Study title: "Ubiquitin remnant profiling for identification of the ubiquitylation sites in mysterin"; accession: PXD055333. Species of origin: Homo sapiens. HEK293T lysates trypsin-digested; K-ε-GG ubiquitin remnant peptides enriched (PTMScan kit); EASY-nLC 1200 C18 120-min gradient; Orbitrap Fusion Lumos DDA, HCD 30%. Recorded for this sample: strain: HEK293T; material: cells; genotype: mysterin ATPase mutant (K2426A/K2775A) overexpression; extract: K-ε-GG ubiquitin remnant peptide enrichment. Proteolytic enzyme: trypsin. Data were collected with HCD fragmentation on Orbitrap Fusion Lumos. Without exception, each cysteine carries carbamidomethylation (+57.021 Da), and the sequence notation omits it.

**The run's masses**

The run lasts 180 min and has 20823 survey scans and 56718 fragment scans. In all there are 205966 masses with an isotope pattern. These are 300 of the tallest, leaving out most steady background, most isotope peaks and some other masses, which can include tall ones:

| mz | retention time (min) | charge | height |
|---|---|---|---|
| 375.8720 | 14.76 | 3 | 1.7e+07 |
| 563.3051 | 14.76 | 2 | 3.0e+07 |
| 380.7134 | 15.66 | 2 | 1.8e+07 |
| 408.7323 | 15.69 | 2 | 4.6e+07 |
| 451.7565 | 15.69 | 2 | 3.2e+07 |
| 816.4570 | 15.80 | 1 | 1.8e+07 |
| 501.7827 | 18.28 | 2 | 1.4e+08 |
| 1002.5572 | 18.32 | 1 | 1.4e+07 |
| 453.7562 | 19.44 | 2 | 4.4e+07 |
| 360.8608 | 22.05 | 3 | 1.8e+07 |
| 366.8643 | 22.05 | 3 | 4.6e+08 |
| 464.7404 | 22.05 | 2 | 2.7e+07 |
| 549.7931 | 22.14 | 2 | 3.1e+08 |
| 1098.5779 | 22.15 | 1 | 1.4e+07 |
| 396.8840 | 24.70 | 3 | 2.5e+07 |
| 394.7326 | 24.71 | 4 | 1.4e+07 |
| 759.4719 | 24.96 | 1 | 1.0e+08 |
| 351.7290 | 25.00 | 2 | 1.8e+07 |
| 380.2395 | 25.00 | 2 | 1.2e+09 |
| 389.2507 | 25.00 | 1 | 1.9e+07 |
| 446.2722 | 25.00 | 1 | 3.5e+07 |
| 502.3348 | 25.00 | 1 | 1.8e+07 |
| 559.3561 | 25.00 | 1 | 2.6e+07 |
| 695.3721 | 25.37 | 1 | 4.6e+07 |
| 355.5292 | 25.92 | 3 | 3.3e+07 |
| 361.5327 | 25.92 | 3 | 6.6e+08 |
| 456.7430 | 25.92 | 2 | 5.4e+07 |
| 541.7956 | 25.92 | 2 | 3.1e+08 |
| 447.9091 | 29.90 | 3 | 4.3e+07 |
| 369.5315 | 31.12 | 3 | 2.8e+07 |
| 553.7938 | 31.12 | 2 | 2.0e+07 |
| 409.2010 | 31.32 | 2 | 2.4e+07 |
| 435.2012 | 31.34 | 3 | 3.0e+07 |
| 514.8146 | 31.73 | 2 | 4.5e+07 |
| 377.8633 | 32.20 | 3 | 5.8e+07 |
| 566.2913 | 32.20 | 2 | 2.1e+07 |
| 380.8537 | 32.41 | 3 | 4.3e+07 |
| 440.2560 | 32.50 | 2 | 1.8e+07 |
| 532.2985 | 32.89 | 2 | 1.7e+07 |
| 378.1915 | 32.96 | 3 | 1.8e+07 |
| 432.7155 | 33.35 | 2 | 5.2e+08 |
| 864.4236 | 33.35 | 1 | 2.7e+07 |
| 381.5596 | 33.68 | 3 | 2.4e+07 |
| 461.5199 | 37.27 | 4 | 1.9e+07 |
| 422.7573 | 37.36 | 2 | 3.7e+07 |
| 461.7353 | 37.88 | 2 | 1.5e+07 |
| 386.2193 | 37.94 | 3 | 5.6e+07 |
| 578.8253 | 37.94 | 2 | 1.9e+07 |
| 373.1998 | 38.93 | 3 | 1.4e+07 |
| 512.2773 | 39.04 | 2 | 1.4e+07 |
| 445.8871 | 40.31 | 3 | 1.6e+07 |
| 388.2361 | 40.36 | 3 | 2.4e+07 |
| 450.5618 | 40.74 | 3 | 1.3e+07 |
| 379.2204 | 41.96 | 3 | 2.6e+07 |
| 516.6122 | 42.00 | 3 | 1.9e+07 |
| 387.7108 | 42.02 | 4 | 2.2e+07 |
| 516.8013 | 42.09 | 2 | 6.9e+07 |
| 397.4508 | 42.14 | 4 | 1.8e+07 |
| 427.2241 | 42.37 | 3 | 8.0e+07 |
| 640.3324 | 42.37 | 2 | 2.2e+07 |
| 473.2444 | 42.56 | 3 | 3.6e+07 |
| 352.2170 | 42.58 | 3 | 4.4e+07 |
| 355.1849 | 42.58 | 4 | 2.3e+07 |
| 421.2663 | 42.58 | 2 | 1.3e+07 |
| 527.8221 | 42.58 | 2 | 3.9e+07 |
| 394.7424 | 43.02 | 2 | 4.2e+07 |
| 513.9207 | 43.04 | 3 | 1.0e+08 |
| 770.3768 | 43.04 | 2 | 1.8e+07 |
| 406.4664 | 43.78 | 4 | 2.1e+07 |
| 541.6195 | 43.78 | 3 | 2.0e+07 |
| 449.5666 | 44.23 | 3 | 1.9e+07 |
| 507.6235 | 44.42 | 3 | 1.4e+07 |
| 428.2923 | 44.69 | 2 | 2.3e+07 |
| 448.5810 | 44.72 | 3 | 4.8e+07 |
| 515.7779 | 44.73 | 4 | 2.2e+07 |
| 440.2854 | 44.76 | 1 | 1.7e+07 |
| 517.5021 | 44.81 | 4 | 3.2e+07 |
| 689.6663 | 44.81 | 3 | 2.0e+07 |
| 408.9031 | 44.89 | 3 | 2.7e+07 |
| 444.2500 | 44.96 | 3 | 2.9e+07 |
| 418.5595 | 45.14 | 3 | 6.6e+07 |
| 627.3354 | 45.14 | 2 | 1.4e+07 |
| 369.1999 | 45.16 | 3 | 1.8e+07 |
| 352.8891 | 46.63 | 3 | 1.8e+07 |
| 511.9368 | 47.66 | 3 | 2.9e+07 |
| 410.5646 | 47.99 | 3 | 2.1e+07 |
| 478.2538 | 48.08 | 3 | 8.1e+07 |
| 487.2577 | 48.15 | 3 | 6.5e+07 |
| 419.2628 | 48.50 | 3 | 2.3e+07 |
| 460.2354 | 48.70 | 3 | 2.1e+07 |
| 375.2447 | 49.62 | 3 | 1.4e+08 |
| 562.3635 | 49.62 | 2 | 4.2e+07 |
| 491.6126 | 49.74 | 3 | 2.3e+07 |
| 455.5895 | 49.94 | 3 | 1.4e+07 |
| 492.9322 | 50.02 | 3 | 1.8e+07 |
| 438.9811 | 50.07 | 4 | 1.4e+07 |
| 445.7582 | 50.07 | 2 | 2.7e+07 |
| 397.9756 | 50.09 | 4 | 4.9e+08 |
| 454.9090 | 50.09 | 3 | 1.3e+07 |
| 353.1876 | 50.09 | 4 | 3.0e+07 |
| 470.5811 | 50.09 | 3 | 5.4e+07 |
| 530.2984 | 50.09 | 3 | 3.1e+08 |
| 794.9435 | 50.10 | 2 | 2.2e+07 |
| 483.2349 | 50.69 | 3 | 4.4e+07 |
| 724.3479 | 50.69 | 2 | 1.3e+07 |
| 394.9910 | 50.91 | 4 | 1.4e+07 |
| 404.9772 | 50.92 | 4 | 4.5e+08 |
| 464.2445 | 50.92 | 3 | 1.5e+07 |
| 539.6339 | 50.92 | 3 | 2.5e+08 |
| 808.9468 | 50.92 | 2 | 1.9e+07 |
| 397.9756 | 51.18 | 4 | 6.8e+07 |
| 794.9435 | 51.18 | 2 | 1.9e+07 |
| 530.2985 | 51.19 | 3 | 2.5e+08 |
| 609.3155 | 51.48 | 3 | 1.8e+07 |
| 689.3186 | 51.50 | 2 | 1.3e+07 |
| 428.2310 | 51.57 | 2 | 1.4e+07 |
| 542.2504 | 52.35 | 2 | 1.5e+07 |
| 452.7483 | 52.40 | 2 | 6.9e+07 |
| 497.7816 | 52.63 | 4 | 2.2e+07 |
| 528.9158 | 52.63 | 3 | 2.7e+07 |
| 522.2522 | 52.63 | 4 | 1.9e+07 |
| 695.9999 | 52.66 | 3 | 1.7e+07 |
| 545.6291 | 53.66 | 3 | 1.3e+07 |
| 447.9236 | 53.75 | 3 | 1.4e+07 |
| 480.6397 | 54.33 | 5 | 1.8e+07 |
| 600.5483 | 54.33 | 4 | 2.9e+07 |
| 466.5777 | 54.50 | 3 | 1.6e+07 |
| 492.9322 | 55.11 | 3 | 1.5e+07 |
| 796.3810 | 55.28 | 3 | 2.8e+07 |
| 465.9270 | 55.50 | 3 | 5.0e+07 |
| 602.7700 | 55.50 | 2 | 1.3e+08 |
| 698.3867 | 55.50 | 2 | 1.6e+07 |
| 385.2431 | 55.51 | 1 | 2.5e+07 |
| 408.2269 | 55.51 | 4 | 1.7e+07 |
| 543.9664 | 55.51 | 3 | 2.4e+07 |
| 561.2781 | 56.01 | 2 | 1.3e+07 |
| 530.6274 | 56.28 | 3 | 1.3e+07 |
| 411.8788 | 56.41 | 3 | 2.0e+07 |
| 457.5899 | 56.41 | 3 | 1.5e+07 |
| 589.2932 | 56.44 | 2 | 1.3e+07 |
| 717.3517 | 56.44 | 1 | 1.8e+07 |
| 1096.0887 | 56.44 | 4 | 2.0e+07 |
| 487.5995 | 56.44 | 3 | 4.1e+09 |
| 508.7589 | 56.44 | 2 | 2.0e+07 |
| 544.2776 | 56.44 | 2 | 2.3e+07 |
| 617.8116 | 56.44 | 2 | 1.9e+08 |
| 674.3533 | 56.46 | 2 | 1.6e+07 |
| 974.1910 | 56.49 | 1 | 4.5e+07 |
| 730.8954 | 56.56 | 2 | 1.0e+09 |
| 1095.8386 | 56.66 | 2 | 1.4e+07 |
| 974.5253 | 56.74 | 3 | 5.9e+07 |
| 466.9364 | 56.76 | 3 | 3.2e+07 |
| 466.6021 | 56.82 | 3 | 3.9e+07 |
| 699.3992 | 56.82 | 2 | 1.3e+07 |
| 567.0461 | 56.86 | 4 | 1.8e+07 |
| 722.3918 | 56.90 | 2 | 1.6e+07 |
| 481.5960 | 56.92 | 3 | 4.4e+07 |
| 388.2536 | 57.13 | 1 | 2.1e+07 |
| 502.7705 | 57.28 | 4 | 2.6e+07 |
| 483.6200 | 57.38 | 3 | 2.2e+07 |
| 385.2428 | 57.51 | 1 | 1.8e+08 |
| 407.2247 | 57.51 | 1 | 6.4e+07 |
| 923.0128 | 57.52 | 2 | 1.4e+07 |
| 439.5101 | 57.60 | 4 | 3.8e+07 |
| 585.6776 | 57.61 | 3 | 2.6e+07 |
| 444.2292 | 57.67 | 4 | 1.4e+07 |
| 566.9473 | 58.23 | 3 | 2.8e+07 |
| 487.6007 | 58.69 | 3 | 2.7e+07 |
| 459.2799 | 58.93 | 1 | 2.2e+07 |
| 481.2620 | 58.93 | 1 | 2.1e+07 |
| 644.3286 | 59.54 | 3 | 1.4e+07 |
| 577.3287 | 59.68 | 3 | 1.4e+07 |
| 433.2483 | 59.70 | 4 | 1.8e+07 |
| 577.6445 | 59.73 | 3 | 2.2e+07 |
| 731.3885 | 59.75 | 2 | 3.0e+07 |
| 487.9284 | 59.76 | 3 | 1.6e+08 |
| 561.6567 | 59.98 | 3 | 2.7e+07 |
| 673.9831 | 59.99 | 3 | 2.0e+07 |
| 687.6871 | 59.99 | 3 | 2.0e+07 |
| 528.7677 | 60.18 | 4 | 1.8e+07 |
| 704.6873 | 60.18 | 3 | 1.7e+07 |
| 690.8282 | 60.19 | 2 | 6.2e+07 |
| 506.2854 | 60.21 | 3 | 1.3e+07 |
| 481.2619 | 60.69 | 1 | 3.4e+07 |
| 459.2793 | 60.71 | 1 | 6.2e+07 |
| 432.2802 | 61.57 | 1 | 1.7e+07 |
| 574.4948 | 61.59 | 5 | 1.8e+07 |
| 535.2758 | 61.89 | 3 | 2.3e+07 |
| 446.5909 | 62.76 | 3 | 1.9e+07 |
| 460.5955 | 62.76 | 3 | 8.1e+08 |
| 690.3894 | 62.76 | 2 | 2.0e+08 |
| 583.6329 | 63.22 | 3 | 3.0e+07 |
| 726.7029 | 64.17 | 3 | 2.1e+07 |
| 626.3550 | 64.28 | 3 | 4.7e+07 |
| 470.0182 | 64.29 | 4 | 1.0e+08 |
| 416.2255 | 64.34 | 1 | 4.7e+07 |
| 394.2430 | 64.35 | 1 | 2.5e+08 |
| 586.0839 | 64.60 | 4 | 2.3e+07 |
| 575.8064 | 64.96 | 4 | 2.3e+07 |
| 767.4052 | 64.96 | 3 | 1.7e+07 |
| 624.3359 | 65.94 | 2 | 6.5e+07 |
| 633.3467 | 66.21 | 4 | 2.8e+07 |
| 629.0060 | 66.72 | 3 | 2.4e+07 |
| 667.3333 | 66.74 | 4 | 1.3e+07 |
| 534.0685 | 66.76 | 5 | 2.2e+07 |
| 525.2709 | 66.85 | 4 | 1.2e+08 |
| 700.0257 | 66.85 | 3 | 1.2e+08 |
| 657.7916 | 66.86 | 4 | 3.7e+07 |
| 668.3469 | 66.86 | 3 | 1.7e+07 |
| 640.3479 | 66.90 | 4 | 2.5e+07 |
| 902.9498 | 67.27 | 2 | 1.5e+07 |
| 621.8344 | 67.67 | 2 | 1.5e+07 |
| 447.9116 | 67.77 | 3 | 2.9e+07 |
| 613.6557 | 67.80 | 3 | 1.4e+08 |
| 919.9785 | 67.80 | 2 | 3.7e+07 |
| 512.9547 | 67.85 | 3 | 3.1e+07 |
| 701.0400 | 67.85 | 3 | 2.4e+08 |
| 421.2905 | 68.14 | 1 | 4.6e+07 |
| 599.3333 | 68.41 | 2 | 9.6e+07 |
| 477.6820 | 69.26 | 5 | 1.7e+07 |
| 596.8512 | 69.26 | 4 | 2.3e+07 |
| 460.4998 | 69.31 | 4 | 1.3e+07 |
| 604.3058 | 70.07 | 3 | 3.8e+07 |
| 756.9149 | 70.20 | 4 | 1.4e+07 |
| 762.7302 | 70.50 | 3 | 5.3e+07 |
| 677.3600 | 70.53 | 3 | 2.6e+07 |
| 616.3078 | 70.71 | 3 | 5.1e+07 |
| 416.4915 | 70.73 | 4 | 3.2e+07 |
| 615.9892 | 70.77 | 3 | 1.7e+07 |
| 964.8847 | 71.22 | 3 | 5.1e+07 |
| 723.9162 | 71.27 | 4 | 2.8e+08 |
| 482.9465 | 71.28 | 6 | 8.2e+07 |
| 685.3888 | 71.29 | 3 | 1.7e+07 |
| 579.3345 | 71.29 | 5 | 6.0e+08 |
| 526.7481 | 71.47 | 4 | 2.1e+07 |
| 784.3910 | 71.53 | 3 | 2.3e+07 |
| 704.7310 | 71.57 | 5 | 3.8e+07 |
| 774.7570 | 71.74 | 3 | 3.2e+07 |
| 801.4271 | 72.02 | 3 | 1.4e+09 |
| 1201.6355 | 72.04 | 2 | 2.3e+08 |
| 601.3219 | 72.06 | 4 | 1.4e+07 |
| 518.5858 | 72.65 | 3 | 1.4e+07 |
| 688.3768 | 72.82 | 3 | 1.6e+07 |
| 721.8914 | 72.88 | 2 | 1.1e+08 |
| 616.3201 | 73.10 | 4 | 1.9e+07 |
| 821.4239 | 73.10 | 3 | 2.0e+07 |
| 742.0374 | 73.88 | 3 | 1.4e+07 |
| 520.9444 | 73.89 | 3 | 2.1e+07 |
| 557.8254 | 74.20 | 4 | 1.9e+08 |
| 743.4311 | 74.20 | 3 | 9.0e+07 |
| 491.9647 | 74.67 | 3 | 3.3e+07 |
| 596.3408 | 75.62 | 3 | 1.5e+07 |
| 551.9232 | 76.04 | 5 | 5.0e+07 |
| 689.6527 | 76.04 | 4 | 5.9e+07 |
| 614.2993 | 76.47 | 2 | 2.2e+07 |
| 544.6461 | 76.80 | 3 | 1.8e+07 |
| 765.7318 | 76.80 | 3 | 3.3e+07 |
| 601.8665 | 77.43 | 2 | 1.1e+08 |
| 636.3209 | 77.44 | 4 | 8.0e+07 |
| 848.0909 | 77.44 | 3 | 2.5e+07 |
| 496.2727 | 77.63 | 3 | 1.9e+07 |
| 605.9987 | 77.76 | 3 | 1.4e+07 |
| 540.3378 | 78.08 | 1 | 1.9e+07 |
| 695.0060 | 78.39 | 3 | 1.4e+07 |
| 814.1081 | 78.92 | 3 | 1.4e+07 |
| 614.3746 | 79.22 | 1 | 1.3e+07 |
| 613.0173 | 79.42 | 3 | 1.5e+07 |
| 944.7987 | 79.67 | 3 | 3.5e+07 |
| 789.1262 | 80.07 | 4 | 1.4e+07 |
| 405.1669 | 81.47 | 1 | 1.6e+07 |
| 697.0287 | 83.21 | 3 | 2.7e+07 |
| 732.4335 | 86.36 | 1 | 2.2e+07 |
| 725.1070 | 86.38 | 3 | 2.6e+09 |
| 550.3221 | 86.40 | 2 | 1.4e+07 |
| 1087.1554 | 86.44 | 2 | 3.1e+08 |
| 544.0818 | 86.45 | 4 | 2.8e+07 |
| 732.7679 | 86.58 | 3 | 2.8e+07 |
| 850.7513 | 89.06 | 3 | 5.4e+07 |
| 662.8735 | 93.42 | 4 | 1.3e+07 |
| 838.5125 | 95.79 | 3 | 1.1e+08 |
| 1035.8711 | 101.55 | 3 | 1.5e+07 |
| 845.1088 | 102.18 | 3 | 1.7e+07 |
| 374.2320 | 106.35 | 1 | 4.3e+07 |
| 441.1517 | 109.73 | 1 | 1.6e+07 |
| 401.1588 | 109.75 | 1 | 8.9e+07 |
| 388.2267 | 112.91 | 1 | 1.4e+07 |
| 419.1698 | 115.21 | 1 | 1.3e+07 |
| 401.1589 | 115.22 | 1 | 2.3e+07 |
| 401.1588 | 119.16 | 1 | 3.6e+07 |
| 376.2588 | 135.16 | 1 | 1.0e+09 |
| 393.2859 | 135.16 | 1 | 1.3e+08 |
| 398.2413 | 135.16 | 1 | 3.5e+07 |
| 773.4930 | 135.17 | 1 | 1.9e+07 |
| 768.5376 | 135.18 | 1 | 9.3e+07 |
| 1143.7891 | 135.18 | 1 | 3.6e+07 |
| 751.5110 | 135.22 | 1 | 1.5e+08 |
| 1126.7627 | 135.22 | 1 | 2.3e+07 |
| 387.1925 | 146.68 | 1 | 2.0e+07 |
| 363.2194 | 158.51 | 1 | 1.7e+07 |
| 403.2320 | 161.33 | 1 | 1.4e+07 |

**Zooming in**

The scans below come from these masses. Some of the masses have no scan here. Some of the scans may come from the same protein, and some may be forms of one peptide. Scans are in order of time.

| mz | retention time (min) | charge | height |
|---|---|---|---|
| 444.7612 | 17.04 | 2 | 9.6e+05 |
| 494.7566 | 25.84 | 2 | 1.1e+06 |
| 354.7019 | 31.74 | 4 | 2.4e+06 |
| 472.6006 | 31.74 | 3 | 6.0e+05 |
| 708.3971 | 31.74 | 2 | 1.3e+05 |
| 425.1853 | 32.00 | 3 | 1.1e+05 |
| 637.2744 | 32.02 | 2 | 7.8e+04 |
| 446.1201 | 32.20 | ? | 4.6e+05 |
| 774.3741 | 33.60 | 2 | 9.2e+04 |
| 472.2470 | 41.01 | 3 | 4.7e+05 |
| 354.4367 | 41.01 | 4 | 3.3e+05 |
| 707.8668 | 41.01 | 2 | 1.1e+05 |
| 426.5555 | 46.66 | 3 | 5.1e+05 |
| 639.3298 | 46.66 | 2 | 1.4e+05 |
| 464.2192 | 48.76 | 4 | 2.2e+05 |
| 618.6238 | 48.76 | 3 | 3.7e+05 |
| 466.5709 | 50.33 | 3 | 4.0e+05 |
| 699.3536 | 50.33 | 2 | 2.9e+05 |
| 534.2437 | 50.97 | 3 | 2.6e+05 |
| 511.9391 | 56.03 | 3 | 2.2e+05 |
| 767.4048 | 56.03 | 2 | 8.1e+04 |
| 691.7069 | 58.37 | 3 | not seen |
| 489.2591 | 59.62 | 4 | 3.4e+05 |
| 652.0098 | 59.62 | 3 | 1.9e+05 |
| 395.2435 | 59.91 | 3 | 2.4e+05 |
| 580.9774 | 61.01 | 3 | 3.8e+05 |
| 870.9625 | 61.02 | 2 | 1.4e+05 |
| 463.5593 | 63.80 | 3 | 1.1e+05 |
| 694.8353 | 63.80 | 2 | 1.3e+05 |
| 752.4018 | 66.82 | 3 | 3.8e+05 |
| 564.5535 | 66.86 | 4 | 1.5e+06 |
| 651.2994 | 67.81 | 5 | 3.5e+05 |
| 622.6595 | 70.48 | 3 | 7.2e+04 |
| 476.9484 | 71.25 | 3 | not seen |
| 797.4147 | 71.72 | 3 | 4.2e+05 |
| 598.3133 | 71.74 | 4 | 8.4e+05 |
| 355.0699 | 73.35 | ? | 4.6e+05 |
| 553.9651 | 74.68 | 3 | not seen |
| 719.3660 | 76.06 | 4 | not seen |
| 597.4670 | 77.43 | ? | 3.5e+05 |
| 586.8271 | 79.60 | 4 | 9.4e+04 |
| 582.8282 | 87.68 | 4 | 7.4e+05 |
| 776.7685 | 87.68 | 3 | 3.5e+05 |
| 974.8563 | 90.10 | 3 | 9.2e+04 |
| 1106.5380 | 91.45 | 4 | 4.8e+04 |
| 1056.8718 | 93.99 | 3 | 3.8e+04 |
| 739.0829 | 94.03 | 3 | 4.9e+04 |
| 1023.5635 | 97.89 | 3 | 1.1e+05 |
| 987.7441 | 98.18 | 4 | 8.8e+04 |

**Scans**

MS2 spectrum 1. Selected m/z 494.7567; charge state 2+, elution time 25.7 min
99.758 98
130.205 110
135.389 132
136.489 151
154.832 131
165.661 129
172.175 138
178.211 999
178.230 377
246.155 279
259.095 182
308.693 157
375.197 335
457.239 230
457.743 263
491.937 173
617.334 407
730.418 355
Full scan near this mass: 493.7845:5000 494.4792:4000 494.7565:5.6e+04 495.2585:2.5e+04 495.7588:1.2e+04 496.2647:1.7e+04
Candidate peptides: {"EELK[GG]EAR": "98%"}
From: Lamin-B2 (LMNB2, Q03252) (or a close relative)
Fragment assignments: 246.155 (y2); 375.197 (y3); 617.334 (y4); 730.418 (y5)

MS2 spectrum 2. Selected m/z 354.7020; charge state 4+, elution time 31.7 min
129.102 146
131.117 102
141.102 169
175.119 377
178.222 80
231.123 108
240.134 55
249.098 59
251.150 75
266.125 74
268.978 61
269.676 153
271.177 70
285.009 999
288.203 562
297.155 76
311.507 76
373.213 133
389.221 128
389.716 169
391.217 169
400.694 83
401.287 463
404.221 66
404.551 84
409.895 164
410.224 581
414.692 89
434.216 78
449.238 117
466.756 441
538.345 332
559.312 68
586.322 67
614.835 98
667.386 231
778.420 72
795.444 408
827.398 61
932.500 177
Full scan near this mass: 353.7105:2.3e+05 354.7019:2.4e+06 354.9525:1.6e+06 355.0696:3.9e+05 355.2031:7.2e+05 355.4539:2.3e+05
Candidate peptides: {"IQK[GG]HQEHILR": "99%"}
From: Transcription intermediary factor 1-beta (TRIM28, Q13263)
Fragment assignments: 175.119 (y1); 251.150 (internal-HI); 266.125 (internal-HQ); 269.676 (y4++); 271.177 (y2-NH3); 288.203 (y2); 311.507 (y7+++); 389.221 (y6-H2O++); 389.716 (y6-NH3++); 401.287 (y3); 466.756 (y7++); 538.345 (y4); 667.386 (y5); 778.420 (y6-NH3); 795.444 (y6); 932.500 (y7)

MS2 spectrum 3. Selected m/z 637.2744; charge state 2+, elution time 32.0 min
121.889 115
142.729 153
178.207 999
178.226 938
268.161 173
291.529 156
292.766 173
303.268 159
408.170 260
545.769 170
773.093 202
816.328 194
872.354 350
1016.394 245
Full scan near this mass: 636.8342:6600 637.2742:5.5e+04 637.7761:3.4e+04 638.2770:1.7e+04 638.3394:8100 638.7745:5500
Candidate peptides: {"SGLGSGPK[GG]CCH": "90%"}
From: Glutathione S-transferase 3, mitochondrial (MGST3, O14880)
Fragment assignments: 408.170 (y5++); 872.354 (y6); 1016.394 (y8)

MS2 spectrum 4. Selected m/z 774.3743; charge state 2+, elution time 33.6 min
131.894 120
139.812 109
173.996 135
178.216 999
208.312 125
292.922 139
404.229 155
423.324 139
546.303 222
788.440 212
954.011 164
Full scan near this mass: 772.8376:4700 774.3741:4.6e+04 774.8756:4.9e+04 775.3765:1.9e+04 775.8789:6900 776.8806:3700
Candidate peptides: {"LSSDQNDK[GG]AASAAR": "60%"}
From: Lamin-B2 (LMNB2, Q03252), if the peptide is right
Fragment assignments: 404.229 (y4); 546.303 (y6); 788.440 (y7)

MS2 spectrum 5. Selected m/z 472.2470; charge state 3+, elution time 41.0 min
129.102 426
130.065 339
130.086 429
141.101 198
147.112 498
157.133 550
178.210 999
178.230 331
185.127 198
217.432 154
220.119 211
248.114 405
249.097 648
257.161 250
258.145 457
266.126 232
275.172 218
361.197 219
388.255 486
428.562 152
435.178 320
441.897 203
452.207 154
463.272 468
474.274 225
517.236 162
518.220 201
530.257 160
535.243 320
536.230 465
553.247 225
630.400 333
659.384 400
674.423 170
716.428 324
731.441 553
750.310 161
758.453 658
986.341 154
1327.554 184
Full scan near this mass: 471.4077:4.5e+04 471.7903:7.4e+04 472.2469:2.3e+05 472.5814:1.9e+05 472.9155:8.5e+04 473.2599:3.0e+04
Candidate peptides: {"QHWTMTK[GG]IQK": "99%"}
From: Transcription intermediary factor 1-beta (TRIM28, Q13263)
Fragment assignments: 129.102 (y1-H2O); 130.086 (y1-NH3); 147.112 (y1); 248.114 (b2-H2O); 249.097 (b2-NH3); 257.161 (y2-H2O); 258.145 (y2-NH3); 266.126 (b2); 275.172 (y2); 388.255 (y3); 435.178 (b3-NH3); 452.207 (b3); 535.243 (b4-H2O); 536.230 (b4-NH3); 553.247 (b4); 630.400 (y4); 731.441 (y5)

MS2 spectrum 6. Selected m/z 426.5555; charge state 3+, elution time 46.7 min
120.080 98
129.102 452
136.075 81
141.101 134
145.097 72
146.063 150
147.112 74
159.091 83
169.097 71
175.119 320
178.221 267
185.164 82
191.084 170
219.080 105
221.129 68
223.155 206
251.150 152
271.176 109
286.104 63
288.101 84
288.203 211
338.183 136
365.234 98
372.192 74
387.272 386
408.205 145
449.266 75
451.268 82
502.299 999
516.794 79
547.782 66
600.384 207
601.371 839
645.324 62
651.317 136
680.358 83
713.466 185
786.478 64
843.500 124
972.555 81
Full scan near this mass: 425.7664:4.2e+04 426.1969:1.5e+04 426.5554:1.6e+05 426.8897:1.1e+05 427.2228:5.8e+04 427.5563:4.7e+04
Candidate peptides: {"MSSEK[GG]VDVLR": "99%"}
From: Cystathionine beta-synthase (CBS, P35520)
Fragment assignments: 175.119 (y1); 191.084 (a2); 219.080 (b2); 271.176 (y2-NH3); 288.101 (b3-H2O); 288.203 (y2); 387.272 (y3); 502.299 (y4); 601.371 (y5); 843.500 (y6); 972.555 (y7)

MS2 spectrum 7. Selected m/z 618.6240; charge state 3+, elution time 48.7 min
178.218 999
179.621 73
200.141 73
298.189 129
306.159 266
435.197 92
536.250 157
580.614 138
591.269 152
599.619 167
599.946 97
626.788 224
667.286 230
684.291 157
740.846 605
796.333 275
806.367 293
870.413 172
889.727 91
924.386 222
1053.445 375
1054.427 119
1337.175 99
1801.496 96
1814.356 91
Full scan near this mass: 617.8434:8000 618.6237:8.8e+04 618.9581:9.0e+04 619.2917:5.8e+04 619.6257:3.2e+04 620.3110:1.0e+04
Candidate peptides: {"K[GG]MLDAKEQEMTEMR": "99%"}
From: Lamin-B2 (LMNB2, Q03252)
Fragment assignments: 200.141 (internal-AK); 306.159 (y2); 435.197 (y3); 536.250 (y4); 591.269 (y9++); 626.788 (y10++); 667.286 (y5); 684.291 (y11++); 740.846 (y12++); 796.333 (y6); 806.367 (y13++); 924.386 (y7); 1053.445 (y8)

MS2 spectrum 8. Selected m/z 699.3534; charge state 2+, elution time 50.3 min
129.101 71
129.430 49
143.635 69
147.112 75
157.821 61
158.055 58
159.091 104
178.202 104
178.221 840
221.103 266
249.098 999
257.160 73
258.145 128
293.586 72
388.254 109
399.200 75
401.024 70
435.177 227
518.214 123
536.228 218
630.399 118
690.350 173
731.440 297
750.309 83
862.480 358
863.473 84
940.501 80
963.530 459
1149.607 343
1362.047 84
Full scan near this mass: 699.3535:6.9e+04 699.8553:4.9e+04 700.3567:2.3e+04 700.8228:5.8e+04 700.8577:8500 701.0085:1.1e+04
Relative to scan 5, this peptide measures about 17.03 Da lighter. Recurring here: scan 5's y1, y3, y4 and y5. Shifted by that mass: scan 5's b2 to 249.098, b3 to 435.177, b4 to 536.228.
Candidate peptides: {"[Gln->pyro-Glu]-QHWTMTK[GG]IQK": "99%"}
From: Transcription intermediary factor 1-beta (TRIM28, Q13263)
Fragment assignments: 129.101 (y1-H2O); 147.112 (y1); 159.091 (immonium W); 221.103 (a2); 249.098 (b2); 257.160 (y2-H2O); 258.145 (y2-NH3); 388.254 (y3); 435.177 (b3); 518.214 (b4-H2O); 536.228 (b4); 630.399 (y4); 690.350 (precursor-H2O++); 731.440 (y5); 750.309 (b6-H2O); 862.480 (y6); 963.530 (y7); 1149.607 (y8)

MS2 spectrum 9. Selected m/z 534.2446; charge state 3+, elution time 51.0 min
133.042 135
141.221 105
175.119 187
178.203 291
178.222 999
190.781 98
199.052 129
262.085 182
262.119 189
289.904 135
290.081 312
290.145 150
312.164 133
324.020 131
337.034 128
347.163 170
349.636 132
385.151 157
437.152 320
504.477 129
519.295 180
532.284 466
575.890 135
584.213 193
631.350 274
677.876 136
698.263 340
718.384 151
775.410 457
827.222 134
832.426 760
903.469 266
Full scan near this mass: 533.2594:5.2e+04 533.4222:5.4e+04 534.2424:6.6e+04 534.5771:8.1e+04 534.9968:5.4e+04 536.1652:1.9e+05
Candidate peptides: {"CEFFNAGGSVK[GG]DR": "99%"}
From: Cystathionine beta-synthase (CBS, P35520)
Fragment assignments: 133.042 (a1); 175.119 (y1); 262.085 (a2); 262.119 (internal-FN); 290.081 (b2); 290.145 (y2); 437.152 (b3); 532.284 (y3); 584.213 (b4); 631.350 (y4); 698.263 (b5); 718.384 (y5); 775.410 (y6); 832.426 (y7); 903.469 (y8)

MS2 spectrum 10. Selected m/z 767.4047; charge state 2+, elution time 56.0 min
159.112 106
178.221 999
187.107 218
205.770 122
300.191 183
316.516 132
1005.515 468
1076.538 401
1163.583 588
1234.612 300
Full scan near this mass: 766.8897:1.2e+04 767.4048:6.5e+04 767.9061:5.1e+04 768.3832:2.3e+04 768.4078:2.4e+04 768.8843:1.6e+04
Candidate peptides: {"SVLASASWDK[GG]TVR": "90%"}
From: Periodic tryptophan protein 2 homolog (PWP2, Q15269)
Fragment assignments: 159.112 (a2); 187.107 (b2); 300.191 (b3); 1005.515 (y7); 1076.538 (y8); 1163.583 (y9); 1234.612 (y10)

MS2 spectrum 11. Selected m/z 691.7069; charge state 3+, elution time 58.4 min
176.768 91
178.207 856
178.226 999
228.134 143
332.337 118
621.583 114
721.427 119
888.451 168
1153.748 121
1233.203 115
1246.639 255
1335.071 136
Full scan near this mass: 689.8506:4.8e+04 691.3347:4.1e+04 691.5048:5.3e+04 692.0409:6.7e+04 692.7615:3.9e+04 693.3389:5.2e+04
Candidate peptides: {"GVAIGQTSLTASVTNK[GG]AGQR": "60%"}
From: Nuclear pore membrane glycoprotein 210 (NUP210, Q8TEM1), if the peptide is right
Fragment assignments: 228.134 (b3); 888.451 (y7); 1246.639 (y11)

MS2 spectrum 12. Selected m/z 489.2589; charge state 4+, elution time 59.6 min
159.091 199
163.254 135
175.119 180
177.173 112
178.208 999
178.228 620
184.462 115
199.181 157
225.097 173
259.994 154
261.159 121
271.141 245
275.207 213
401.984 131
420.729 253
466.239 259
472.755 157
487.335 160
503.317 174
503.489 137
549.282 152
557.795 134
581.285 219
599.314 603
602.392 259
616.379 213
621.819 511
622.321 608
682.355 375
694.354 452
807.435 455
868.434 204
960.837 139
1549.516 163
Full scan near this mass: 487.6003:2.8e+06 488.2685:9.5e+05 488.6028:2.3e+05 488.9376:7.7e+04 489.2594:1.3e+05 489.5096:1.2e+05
Candidate peptides: {"LK[GG]NEIPNSHILDQYR": "99%"}
From: Cystathionine beta-synthase (CBS, P35520)
Fragment assignments: 175.119 (y1); 466.239 (y3); 472.755 (y7++); 599.314 (b4); 621.819 (y10++); 622.321 (b10-NH3++); 694.354 (y5); 807.435 (y6)

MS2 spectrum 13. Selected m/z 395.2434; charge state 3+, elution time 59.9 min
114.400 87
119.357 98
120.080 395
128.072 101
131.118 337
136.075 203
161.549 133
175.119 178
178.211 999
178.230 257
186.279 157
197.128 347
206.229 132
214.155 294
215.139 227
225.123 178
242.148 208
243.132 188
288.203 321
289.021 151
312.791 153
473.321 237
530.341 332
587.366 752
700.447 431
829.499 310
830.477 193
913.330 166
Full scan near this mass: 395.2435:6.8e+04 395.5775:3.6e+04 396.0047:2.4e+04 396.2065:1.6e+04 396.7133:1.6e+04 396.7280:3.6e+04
Candidate peptides: {"LQIEIGK[GG]LR": "99%"}
From: Lamin-B2 (LMNB2, Q03252)
Fragment assignments: 175.119 (y1); 214.155 (a2); 225.123 (b2-NH3); 242.148 (b2); 288.203 (y2); 530.341 (y3); 587.366 (y4); 700.447 (y5); 829.499 (y6)

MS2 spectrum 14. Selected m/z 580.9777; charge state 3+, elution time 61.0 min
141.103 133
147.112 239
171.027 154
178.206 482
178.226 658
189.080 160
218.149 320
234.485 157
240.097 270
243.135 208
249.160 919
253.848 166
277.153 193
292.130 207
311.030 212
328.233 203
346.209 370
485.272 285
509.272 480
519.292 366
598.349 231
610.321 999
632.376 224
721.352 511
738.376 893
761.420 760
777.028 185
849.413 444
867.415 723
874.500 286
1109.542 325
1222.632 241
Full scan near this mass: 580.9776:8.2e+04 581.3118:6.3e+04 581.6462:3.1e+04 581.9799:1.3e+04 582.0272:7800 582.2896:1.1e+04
Candidate peptides: {"LYK[GG]LELEQTYQAK": "99%"}
From: Lamin-B2 (LMNB2, Q03252)
Fragment assignments: 147.112 (y1); 218.149 (y2); 243.135 (internal-LE); 249.160 (a2); 277.153 (b2); 292.130 (internal-YQ); 346.209 (y3); 485.272 (internal-K[GG]LE); 509.272 (y4); 519.292 (b3); 610.321 (y5); 632.376 (b4); 721.352 (y6-NH3); 738.376 (y6); 761.420 (b5); 849.413 (y7-H2O); 867.415 (y7); 874.500 (b6); 1109.542 (y9); 1222.632 (y10)

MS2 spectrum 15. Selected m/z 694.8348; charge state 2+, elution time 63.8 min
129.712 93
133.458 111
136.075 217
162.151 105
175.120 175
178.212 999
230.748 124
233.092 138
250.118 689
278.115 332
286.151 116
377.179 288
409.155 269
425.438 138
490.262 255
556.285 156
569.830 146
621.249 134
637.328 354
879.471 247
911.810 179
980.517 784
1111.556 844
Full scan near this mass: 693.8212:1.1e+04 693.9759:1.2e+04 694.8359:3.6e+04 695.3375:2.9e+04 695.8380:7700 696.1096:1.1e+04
Candidate peptides: {"NYMTK[GG]FLSDR": "99%"}
From: Cystathionine beta-synthase (CBS, P35520)
Fragment assignments: 136.075 (immonium Y); 175.120 (y1); 250.118 (a2); 278.115 (b2); 377.179 (y3); 409.155 (b3); 490.262 (y4); 556.285 (y8++); 637.328 (y5); 879.471 (y6); 980.517 (y7); 1111.556 (y8)

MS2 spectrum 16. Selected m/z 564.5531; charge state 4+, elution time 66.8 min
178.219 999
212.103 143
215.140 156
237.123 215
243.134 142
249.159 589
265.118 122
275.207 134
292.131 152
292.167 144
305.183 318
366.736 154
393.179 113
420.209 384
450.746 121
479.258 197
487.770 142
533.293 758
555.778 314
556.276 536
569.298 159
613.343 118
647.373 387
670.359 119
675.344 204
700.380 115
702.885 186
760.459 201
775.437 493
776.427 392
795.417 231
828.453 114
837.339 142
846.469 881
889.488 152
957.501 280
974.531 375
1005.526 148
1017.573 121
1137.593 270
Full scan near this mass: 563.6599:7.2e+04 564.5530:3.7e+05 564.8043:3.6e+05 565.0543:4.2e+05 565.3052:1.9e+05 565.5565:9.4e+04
Candidate peptides: {"LYKLELEQTYQAK[GG]LDSAK": "99%"}
From: Lamin-B2 (LMNB2, Q03252)
Fragment assignments: 215.140 (internal-LE-CO); 237.123 (internal-TY-CO); 243.134 (internal-LE); 249.159 (a2); 265.118 (internal-TY); 292.131 (internal-YQ); 292.167 (internal-YK); 305.183 (y3); 393.179 (internal-QTY); 420.209 (y4); 479.258 (y8-NH3++); 487.770 (y8++); 533.293 (y5); 569.298 (y9++); 647.373 (b5); 675.344 (y11-NH3++); 760.459 (b6); 775.437 (y6); 828.453 (y7-H2O); 846.469 (y7); 957.501 (y8-NH3); 974.531 (y8); 1017.573 (b8); 1137.593 (y9)

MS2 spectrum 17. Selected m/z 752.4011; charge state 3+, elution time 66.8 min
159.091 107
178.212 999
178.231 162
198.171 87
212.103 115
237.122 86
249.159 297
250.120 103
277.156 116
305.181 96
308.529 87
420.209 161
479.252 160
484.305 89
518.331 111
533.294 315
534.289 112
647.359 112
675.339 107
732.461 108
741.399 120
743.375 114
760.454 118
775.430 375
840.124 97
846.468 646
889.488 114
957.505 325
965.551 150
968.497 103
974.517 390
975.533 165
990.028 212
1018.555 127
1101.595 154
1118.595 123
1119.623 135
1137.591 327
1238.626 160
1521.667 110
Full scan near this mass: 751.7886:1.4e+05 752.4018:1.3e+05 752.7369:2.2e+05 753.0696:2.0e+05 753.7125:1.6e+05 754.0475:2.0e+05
Same neutral mass as scan 16, in a different charge state and at about the same time. The peaks in common include scan 16's b6, y3, y4, y5, y6, y7, y8 and y9.
Candidate peptides: {"LYKLELEQTYQAK[GG]LDSAK": "99%"}
From: Lamin-B2 (LMNB2, Q03252)
Fragment assignments: 249.159 (a2); 277.156 (b2); 305.181 (y3); 420.209 (y4); 479.252 (y8-NH3++); 518.331 (b4); 533.294 (y5); 534.289 (internal-YKLE); 675.339 (y11-NH3++); 732.461 (a6); 760.454 (b6); 775.430 (y6); 846.468 (y7); 889.488 (b7); 957.505 (y8-NH3); 974.517 (y8); 990.028 (y16++); 1101.595 (b9-NH3); 1118.595 (b9); 1137.591 (y9); 1238.626 (y10)

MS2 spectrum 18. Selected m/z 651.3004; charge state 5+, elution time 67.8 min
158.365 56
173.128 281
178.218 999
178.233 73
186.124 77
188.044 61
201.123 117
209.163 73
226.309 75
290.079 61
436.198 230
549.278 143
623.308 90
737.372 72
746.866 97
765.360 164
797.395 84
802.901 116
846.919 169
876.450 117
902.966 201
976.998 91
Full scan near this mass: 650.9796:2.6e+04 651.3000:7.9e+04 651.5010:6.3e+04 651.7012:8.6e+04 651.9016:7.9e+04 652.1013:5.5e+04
Candidate peptides: {"TVYCNVHK[GG]HEPLVLFCESCDTLTCR": "60%"}
From: Transcription intermediary factor 1-beta (TRIM28, Q13263), if the peptide is right
Fragment assignments: 173.128 (a2); 201.123 (b2); 436.198 (y3); 549.278 (y4); 765.360 (y6); 902.966 (b14++)

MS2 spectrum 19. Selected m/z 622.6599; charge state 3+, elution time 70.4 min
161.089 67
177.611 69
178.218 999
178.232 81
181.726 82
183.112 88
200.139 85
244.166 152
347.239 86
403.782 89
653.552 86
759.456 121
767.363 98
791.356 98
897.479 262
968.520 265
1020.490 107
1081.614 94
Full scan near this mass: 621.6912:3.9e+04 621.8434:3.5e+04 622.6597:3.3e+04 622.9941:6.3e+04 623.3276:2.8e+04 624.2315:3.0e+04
Candidate peptides: {"QVLEGEEIAYK[GG]FTPK": "90%"}
From: Lamin-B2 (LMNB2, Q03252)
Fragment assignments: 200.139 (a2); 244.166 (y2); 767.363 (b7-H2O); 897.479 (y6); 968.520 (y7); 1081.614 (y8)

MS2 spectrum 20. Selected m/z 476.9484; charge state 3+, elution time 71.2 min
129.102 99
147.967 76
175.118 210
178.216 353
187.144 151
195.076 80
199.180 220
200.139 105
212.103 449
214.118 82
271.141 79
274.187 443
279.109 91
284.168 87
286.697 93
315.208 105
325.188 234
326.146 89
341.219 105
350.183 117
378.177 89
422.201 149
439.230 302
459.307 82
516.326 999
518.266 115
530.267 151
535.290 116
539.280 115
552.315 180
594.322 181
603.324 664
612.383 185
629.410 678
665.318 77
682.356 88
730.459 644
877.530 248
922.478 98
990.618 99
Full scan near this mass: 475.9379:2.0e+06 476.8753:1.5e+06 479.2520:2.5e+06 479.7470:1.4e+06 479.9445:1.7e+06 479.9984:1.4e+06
Candidate peptides: {"NPNLLFTLK[GG]VR": "99%"}
From: Ran-binding protein 9 (RANBP9, Q96S59)
Fragment assignments: 175.118 (y1); 195.076 (b2-NH3); 212.103 (b2); 274.187 (y2); 315.208 (y4++); 325.188 (internal-PNL); 326.146 (b3); 341.219 (internal-NLL); 422.201 (b4-NH3); 439.230 (b4); 516.326 (y3); 535.290 (b5-NH3); 552.315 (b5); 612.383 (y4-NH3); 629.410 (y4); 682.356 (b6-NH3); 730.459 (y5); 877.530 (y6); 990.618 (y7)

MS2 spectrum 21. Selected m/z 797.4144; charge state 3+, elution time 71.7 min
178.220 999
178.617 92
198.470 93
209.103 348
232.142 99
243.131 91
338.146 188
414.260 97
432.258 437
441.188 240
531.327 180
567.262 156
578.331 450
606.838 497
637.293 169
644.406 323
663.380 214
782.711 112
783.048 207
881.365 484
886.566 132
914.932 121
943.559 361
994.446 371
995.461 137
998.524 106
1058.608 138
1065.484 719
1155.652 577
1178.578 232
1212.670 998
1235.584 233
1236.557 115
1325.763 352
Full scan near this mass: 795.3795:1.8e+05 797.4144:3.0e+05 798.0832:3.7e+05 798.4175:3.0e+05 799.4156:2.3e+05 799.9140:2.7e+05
Candidate peptides: {"AHEGEIEDLALGPDGK[GG]LVTVGR": "99%"}
From: Guanine nucleotide-exchange factor SEC12 (PREB, Q9HCU5)
Fragment assignments: 209.103 (b2); 232.142 (y2); 338.146 (b3); 432.258 (y4); 441.188 (b8++); 531.327 (y5); 578.331 (y10++); 606.838 (y11++); 637.293 (b6); 644.406 (y6); 663.380 (y12++); 881.365 (b8); 943.559 (y8); 994.446 (b9); 998.524 (y18++); 1058.608 (y9); 1065.484 (b10); 1155.652 (y10); 1178.578 (b11); 1212.670 (y11); 1235.584 (b12); 1325.763 (y12)

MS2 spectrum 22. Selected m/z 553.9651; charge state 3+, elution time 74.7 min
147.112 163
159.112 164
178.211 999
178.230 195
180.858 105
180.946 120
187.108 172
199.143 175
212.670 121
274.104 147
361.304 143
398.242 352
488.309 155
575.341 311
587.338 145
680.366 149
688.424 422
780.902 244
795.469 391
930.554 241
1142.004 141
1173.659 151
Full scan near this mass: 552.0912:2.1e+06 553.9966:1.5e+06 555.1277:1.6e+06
Candidate peptides: {"VSADEDLK[GG]LSDLLK": "99%"}
From: Sorting nexin-6 (SNX6, Q9UNH7)
Fragment assignments: 147.112 (y1); 159.112 (a2); 187.108 (b2); 274.104 (internal-SAD); 488.309 (y4); 575.341 (y5); 688.424 (y6); 780.902 (y13++); 930.554 (y7)

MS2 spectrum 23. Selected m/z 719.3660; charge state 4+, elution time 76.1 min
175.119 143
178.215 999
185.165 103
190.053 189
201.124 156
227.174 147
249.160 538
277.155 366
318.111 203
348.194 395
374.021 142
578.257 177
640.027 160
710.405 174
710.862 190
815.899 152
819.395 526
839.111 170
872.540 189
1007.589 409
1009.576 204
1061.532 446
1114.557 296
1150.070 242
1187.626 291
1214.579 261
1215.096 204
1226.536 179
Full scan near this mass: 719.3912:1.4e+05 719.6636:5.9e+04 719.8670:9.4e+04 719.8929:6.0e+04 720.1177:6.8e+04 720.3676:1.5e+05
Candidate peptides: {"IYAVEASTMAQHAEVLVK[GG]SNNLTDR": "90%"}
From: Histone-arginine methyltransferase CARM1 (CARM1, Q86X55)
Fragment assignments: 175.119 (y1); 249.160 (a2); 277.155 (b2); 348.194 (b3); 819.395 (y7); 1061.532 (y8); 1114.557 (y19++); 1150.070 (y20++)

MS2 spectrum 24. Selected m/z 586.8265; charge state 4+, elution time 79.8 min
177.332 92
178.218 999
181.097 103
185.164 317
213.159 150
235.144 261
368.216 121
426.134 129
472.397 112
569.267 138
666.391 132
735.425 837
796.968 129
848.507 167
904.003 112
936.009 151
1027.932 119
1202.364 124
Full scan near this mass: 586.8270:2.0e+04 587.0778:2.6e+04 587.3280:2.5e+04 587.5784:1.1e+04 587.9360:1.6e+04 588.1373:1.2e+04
Candidate peptides: {"VLYVYDM[Oxidation]LAGK[GG]LIPVHQVR": "60%"}
From: U3 small nucleolar RNA-associated protein 18 homolog (UTP18, Q9Y5J1), if the peptide is right
Fragment assignments: 185.164 (a2); 213.159 (b2); 368.216 (y6++); 426.134 (internal-YDM[Oxidation]); 666.391 (y11++); 735.425 (y6); 848.507 (y7)

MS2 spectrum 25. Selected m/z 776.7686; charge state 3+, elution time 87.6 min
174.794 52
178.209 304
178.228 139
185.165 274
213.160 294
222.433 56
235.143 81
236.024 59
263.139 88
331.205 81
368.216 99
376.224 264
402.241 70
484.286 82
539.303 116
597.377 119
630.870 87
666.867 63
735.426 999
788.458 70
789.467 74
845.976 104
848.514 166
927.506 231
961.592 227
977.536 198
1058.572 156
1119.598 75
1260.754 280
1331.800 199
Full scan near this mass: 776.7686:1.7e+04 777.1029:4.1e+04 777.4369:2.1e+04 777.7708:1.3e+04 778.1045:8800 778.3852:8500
Candidate peptides: {"VLYVYDMLAGK[GG]LIPVHQVR": "99%"}
From: U3 small nucleolar RNA-associated protein 18 homolog (UTP18, Q9Y5J1)
Fragment assignments: 185.165 (a2); 213.160 (b2); 235.143 (internal-YV-CO); 263.139 (internal-YV); 368.216 (y6++); 376.224 (b3); 402.241 (y3); 484.286 (internal-LAGK[GG]); 539.303 (y4); 630.870 (y10++); 735.426 (y6); 788.458 (y13++); 845.976 (b14++); 848.514 (y7); 927.506 (y15++); 961.592 (y8); 1058.572 (y17++); 1260.754 (y10); 1331.800 (y11)

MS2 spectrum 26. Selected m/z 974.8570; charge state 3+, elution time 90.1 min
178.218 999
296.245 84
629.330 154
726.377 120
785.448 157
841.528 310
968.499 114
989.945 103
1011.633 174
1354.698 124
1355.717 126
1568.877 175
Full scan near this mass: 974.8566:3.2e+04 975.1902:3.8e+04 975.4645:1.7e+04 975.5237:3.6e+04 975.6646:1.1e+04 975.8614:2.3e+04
Candidate peptides: {"DGTLK[GG]PGDTIIEPTSGNTGIGLALAAAVR": "60%"}
From: Cystathionine beta-synthase (CBS, P35520), if the peptide is right
Fragment assignments: 629.330 (b5); 726.377 (b6); 841.528 (y9); 1011.633 (y11); 1354.698 (b12); 1568.877 (y17)

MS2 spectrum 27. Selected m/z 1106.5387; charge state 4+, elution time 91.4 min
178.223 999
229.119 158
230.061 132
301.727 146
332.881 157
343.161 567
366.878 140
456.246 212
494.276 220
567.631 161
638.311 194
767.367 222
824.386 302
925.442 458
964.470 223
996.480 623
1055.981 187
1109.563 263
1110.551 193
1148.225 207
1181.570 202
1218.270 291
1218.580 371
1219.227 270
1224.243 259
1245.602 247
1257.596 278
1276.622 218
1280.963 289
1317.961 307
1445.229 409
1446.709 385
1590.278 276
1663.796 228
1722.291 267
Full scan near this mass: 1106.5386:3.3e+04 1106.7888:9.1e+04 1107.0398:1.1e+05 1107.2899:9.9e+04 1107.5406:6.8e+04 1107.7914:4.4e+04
Candidate peptides: {"VENLQAVQTDFSSDPLQK[GG]VVCFNHDNTLLATGGTDGYVR": "90%"}
From: Guanine nucleotide-exchange factor SEC12 (PREB, Q9HCU5)
Fragment assignments: 229.119 (b2); 343.161 (b3); 456.246 (b4); 494.276 (y4); 638.311 (b6-NH3); 767.367 (y7); 824.386 (y8); 925.442 (y9); 996.480 (y10); 1055.981 (y19++); 1109.563 (y11); 1245.602 (b11); 1445.229 (y25++)

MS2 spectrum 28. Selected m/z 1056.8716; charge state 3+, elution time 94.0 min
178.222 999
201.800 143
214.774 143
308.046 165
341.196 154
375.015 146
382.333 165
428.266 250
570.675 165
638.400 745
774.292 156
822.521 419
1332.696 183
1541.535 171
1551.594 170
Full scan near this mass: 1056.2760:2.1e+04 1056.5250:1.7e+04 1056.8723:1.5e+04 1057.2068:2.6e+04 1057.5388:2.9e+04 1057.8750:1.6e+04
Candidate peptides: {"K[GG]MTEFGNLALIDQDAGQEDGVAIPLPGVR": "60%"}
From: Periodic tryptophan protein 2 homolog (PWP2, Q15269), if the peptide is right
Fragment assignments: 428.266 (y4); 638.400 (y6); 822.521 (y8); 1332.696 (b11)

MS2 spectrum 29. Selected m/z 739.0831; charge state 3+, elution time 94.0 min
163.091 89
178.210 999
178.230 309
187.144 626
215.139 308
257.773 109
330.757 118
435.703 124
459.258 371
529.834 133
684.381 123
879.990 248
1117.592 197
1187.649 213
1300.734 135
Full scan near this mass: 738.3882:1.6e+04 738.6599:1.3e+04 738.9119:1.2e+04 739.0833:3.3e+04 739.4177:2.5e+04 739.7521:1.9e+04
Candidate peptides: {"TLIEPFTLLASK[GG]LSQPQSK": "90%"}
From: NF-kappa-B inhibitor-interacting Ras-like protein 1 (NKIRAS1, Q9NYS0)
Fragment assignments: 187.144 (a2); 215.139 (b2); 459.258 (y4); 879.990 (y15++); 1187.649 (y10); 1300.734 (y11)

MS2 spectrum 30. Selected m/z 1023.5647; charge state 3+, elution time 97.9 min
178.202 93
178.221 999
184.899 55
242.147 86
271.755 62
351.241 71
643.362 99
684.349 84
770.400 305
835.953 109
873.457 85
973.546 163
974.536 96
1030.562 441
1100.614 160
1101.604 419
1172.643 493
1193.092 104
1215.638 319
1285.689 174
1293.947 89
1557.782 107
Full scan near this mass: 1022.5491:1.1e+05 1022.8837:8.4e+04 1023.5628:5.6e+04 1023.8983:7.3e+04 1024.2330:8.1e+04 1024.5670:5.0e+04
Candidate peptides: {"APFPLYALQVDPSTGLLIAAGGGGAAK[GG]TGIK": "80%", "APFPLYALQVDPSTGLLIAAGGGGAAKTGIK[GG]": "5%"}
Same sequence; the site is what is uncertain.
From: Guanine nucleotide-exchange factor SEC12 (PREB, Q9HCU5)
Fragment assignments for the first candidate: 643.362 (y14++); 973.546 (y10); 1030.562 (y11); 1100.614 (b10); 1101.604 (y12); 1172.643 (y13); 1215.638 (b11); 1557.782 (b15)

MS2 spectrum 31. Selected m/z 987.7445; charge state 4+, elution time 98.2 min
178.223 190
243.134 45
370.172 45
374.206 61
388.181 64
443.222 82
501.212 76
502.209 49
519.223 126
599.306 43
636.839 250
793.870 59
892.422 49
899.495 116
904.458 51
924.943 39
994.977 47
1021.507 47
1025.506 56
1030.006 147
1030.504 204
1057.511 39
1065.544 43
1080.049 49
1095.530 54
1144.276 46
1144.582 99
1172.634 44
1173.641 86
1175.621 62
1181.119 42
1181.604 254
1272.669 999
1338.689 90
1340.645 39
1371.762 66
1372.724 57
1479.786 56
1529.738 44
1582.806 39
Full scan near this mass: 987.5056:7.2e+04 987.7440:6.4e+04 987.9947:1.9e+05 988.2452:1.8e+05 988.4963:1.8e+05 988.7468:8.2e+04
Candidate peptides: {"TGTQMPIYVTGITNHQNPFSFGNAVPGLTFHWSVTK": "60%"}
From: Nuclear pore membrane glycoprotein 210 (NUP210, Q8TEM1), if the peptide is right
Fragment assignments: 370.172 (b4-H2O); 374.206 (internal-PIY); 388.181 (b4); 501.212 (b5-H2O); 519.223 (b5); 636.839 (y11++); 892.422 (b8); 904.458 (y7); 1175.621 (y10); 1272.669 (y11)

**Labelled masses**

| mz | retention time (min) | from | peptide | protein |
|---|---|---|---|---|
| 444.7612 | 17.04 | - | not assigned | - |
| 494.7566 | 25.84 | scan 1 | EELK[GG]EAR | LMNB2 (or a close relative) |
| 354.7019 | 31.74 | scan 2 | IQK[GG]HQEHILR | TRIM28 |
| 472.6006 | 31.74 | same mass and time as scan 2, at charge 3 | IQK[GG]HQEHILR | TRIM28 |
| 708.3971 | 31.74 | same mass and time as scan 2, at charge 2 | IQK[GG]HQEHILR | TRIM28 |
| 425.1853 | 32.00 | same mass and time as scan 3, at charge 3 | SGLGSGPK[GG]CCH | MGST3 |
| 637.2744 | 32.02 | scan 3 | SGLGSGPK[GG]CCH | MGST3 |
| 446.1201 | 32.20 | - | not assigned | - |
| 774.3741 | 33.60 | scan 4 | LSSDQNDK[GG]AASAAR (uncertain) | LMNB2, if the peptide is right |
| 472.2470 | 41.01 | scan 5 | QHWTMTK[GG]IQK | TRIM28 |
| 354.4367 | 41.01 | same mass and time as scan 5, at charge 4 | QHWTMTK[GG]IQK | TRIM28 |
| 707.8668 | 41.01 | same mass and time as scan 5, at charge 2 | QHWTMTK[GG]IQK | TRIM28 |
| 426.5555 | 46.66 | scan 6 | MSSEK[GG]VDVLR | CBS |
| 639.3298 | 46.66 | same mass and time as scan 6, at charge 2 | MSSEK[GG]VDVLR | CBS |
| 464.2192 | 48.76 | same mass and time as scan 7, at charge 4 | K[GG]MLDAKEQEMTEMR | LMNB2 |
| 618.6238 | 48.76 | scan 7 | K[GG]MLDAKEQEMTEMR | LMNB2 |
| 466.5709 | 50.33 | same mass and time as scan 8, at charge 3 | [Gln->pyro-Glu]-QHWTMTK[GG]IQK | TRIM28 |
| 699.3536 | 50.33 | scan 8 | [Gln->pyro-Glu]-QHWTMTK[GG]IQK | TRIM28 |
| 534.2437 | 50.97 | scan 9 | CEFFNAGGSVK[GG]DR | CBS |
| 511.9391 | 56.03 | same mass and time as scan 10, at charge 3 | SVLASASWDK[GG]TVR | PWP2 |
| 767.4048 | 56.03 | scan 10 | SVLASASWDK[GG]TVR | PWP2 |
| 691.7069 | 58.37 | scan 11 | GVAIGQTSLTASVTNK[GG]AGQR (uncertain) | NUP210, if the peptide is right |
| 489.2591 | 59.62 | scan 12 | LK[GG]NEIPNSHILDQYR | CBS |
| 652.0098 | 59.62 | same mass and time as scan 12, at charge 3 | LK[GG]NEIPNSHILDQYR | CBS |
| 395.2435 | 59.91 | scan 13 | LQIEIGK[GG]LR | LMNB2 |
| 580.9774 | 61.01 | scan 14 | LYK[GG]LELEQTYQAK | LMNB2 |
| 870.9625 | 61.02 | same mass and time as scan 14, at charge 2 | LYK[GG]LELEQTYQAK | LMNB2 |
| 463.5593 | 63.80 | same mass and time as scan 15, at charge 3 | NYMTK[GG]FLSDR | CBS |
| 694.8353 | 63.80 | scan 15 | NYMTK[GG]FLSDR | CBS |
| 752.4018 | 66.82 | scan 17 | LYKLELEQTYQAK[GG]LDSAK | LMNB2 |
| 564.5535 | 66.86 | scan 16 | LYKLELEQTYQAK[GG]LDSAK | LMNB2 |
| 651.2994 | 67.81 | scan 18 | TVYCNVHK[GG]HEPLVLFCESCDTLTCR (uncertain) | TRIM28, if the peptide is right |
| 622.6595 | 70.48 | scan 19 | QVLEGEEIAYK[GG]FTPK | LMNB2 |
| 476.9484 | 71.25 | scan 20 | NPNLLFTLK[GG]VR | RANBP9 |
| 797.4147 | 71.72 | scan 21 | AHEGEIEDLALGPDGK[GG]LVTVGR | PREB |
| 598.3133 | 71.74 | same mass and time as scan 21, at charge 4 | AHEGEIEDLALGPDGK[GG]LVTVGR | PREB |
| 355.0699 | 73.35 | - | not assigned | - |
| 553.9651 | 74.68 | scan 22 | VSADEDLK[GG]LSDLLK | SNX6 |
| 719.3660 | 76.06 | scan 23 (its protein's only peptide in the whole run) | IYAVEASTMAQHAEVLVK[GG]SNNLTDR | CARM1 (rests on one peptide) |
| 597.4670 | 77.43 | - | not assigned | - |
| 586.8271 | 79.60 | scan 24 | VLYVYDM[Oxidation]LAGK[GG]LIPVHQVR (uncertain) | UTP18, if the peptide is right |
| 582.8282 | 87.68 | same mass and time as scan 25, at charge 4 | VLYVYDMLAGK[GG]LIPVHQVR | UTP18 |
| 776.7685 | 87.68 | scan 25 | VLYVYDMLAGK[GG]LIPVHQVR | UTP18 |
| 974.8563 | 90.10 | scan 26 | DGTLK[GG]PGDTIIEPTSGNTGIGLALAAAVR (uncertain) | CBS, if the peptide is right |
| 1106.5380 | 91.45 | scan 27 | VENLQAVQTDFSSDPLQK[GG]VVCFNHDNTLLATGGTDGYVR | PREB |
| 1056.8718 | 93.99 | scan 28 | K[GG]MTEFGNLALIDQDAGQEDGVAIPLPGVR (uncertain) | PWP2, if the peptide is right |
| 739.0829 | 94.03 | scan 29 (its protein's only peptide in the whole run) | TLIEPFTLLASK[GG]LSQPQSK | NKIRAS1 (rests on one peptide) |
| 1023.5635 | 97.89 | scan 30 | APFPLYALQVDPSTGLLIAAGGGGAAK[GG]TGIK (site uncertain) | PREB |
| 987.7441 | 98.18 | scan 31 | TGTQMPIYVTGITNHQNPFSFGNAVPGLTFHWSVTK (uncertain) | NUP210, if the peptide is right |

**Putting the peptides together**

- Scans 1, 7, 13, 14, 16, 17 and 19: 6 peptides of Lamin-B2 (LMNB2, Q03252). These scans cover residues 117-125, 273-290, 305-311, 351-364 and 506-520 of its 620 residues. 1 of the peptides could also come from a close relative. Scan 4 may belong here too.
- Scans 2, 5 and 8: 2 peptides of Transcription intermediary factor 1-beta (TRIM28, Q13263). These scans cover residues 331-347 of its 835 residues. Scan 18 may belong here too.
- Scans 6, 9, 12 and 15: 4 peptides of Cystathionine beta-synthase (CBS, P35520). These scans cover residues 109-121, 173-182, 210-224 and 380-389 of its 551 residues. Scan 26 may belong here too.
- Scans 21, 27 and 30: 3 peptides of Guanine nucleotide-exchange factor SEC12 (PREB, Q9HCU5). These scans cover residues 12-42, 141-179 and 194-215 of its 417 residues.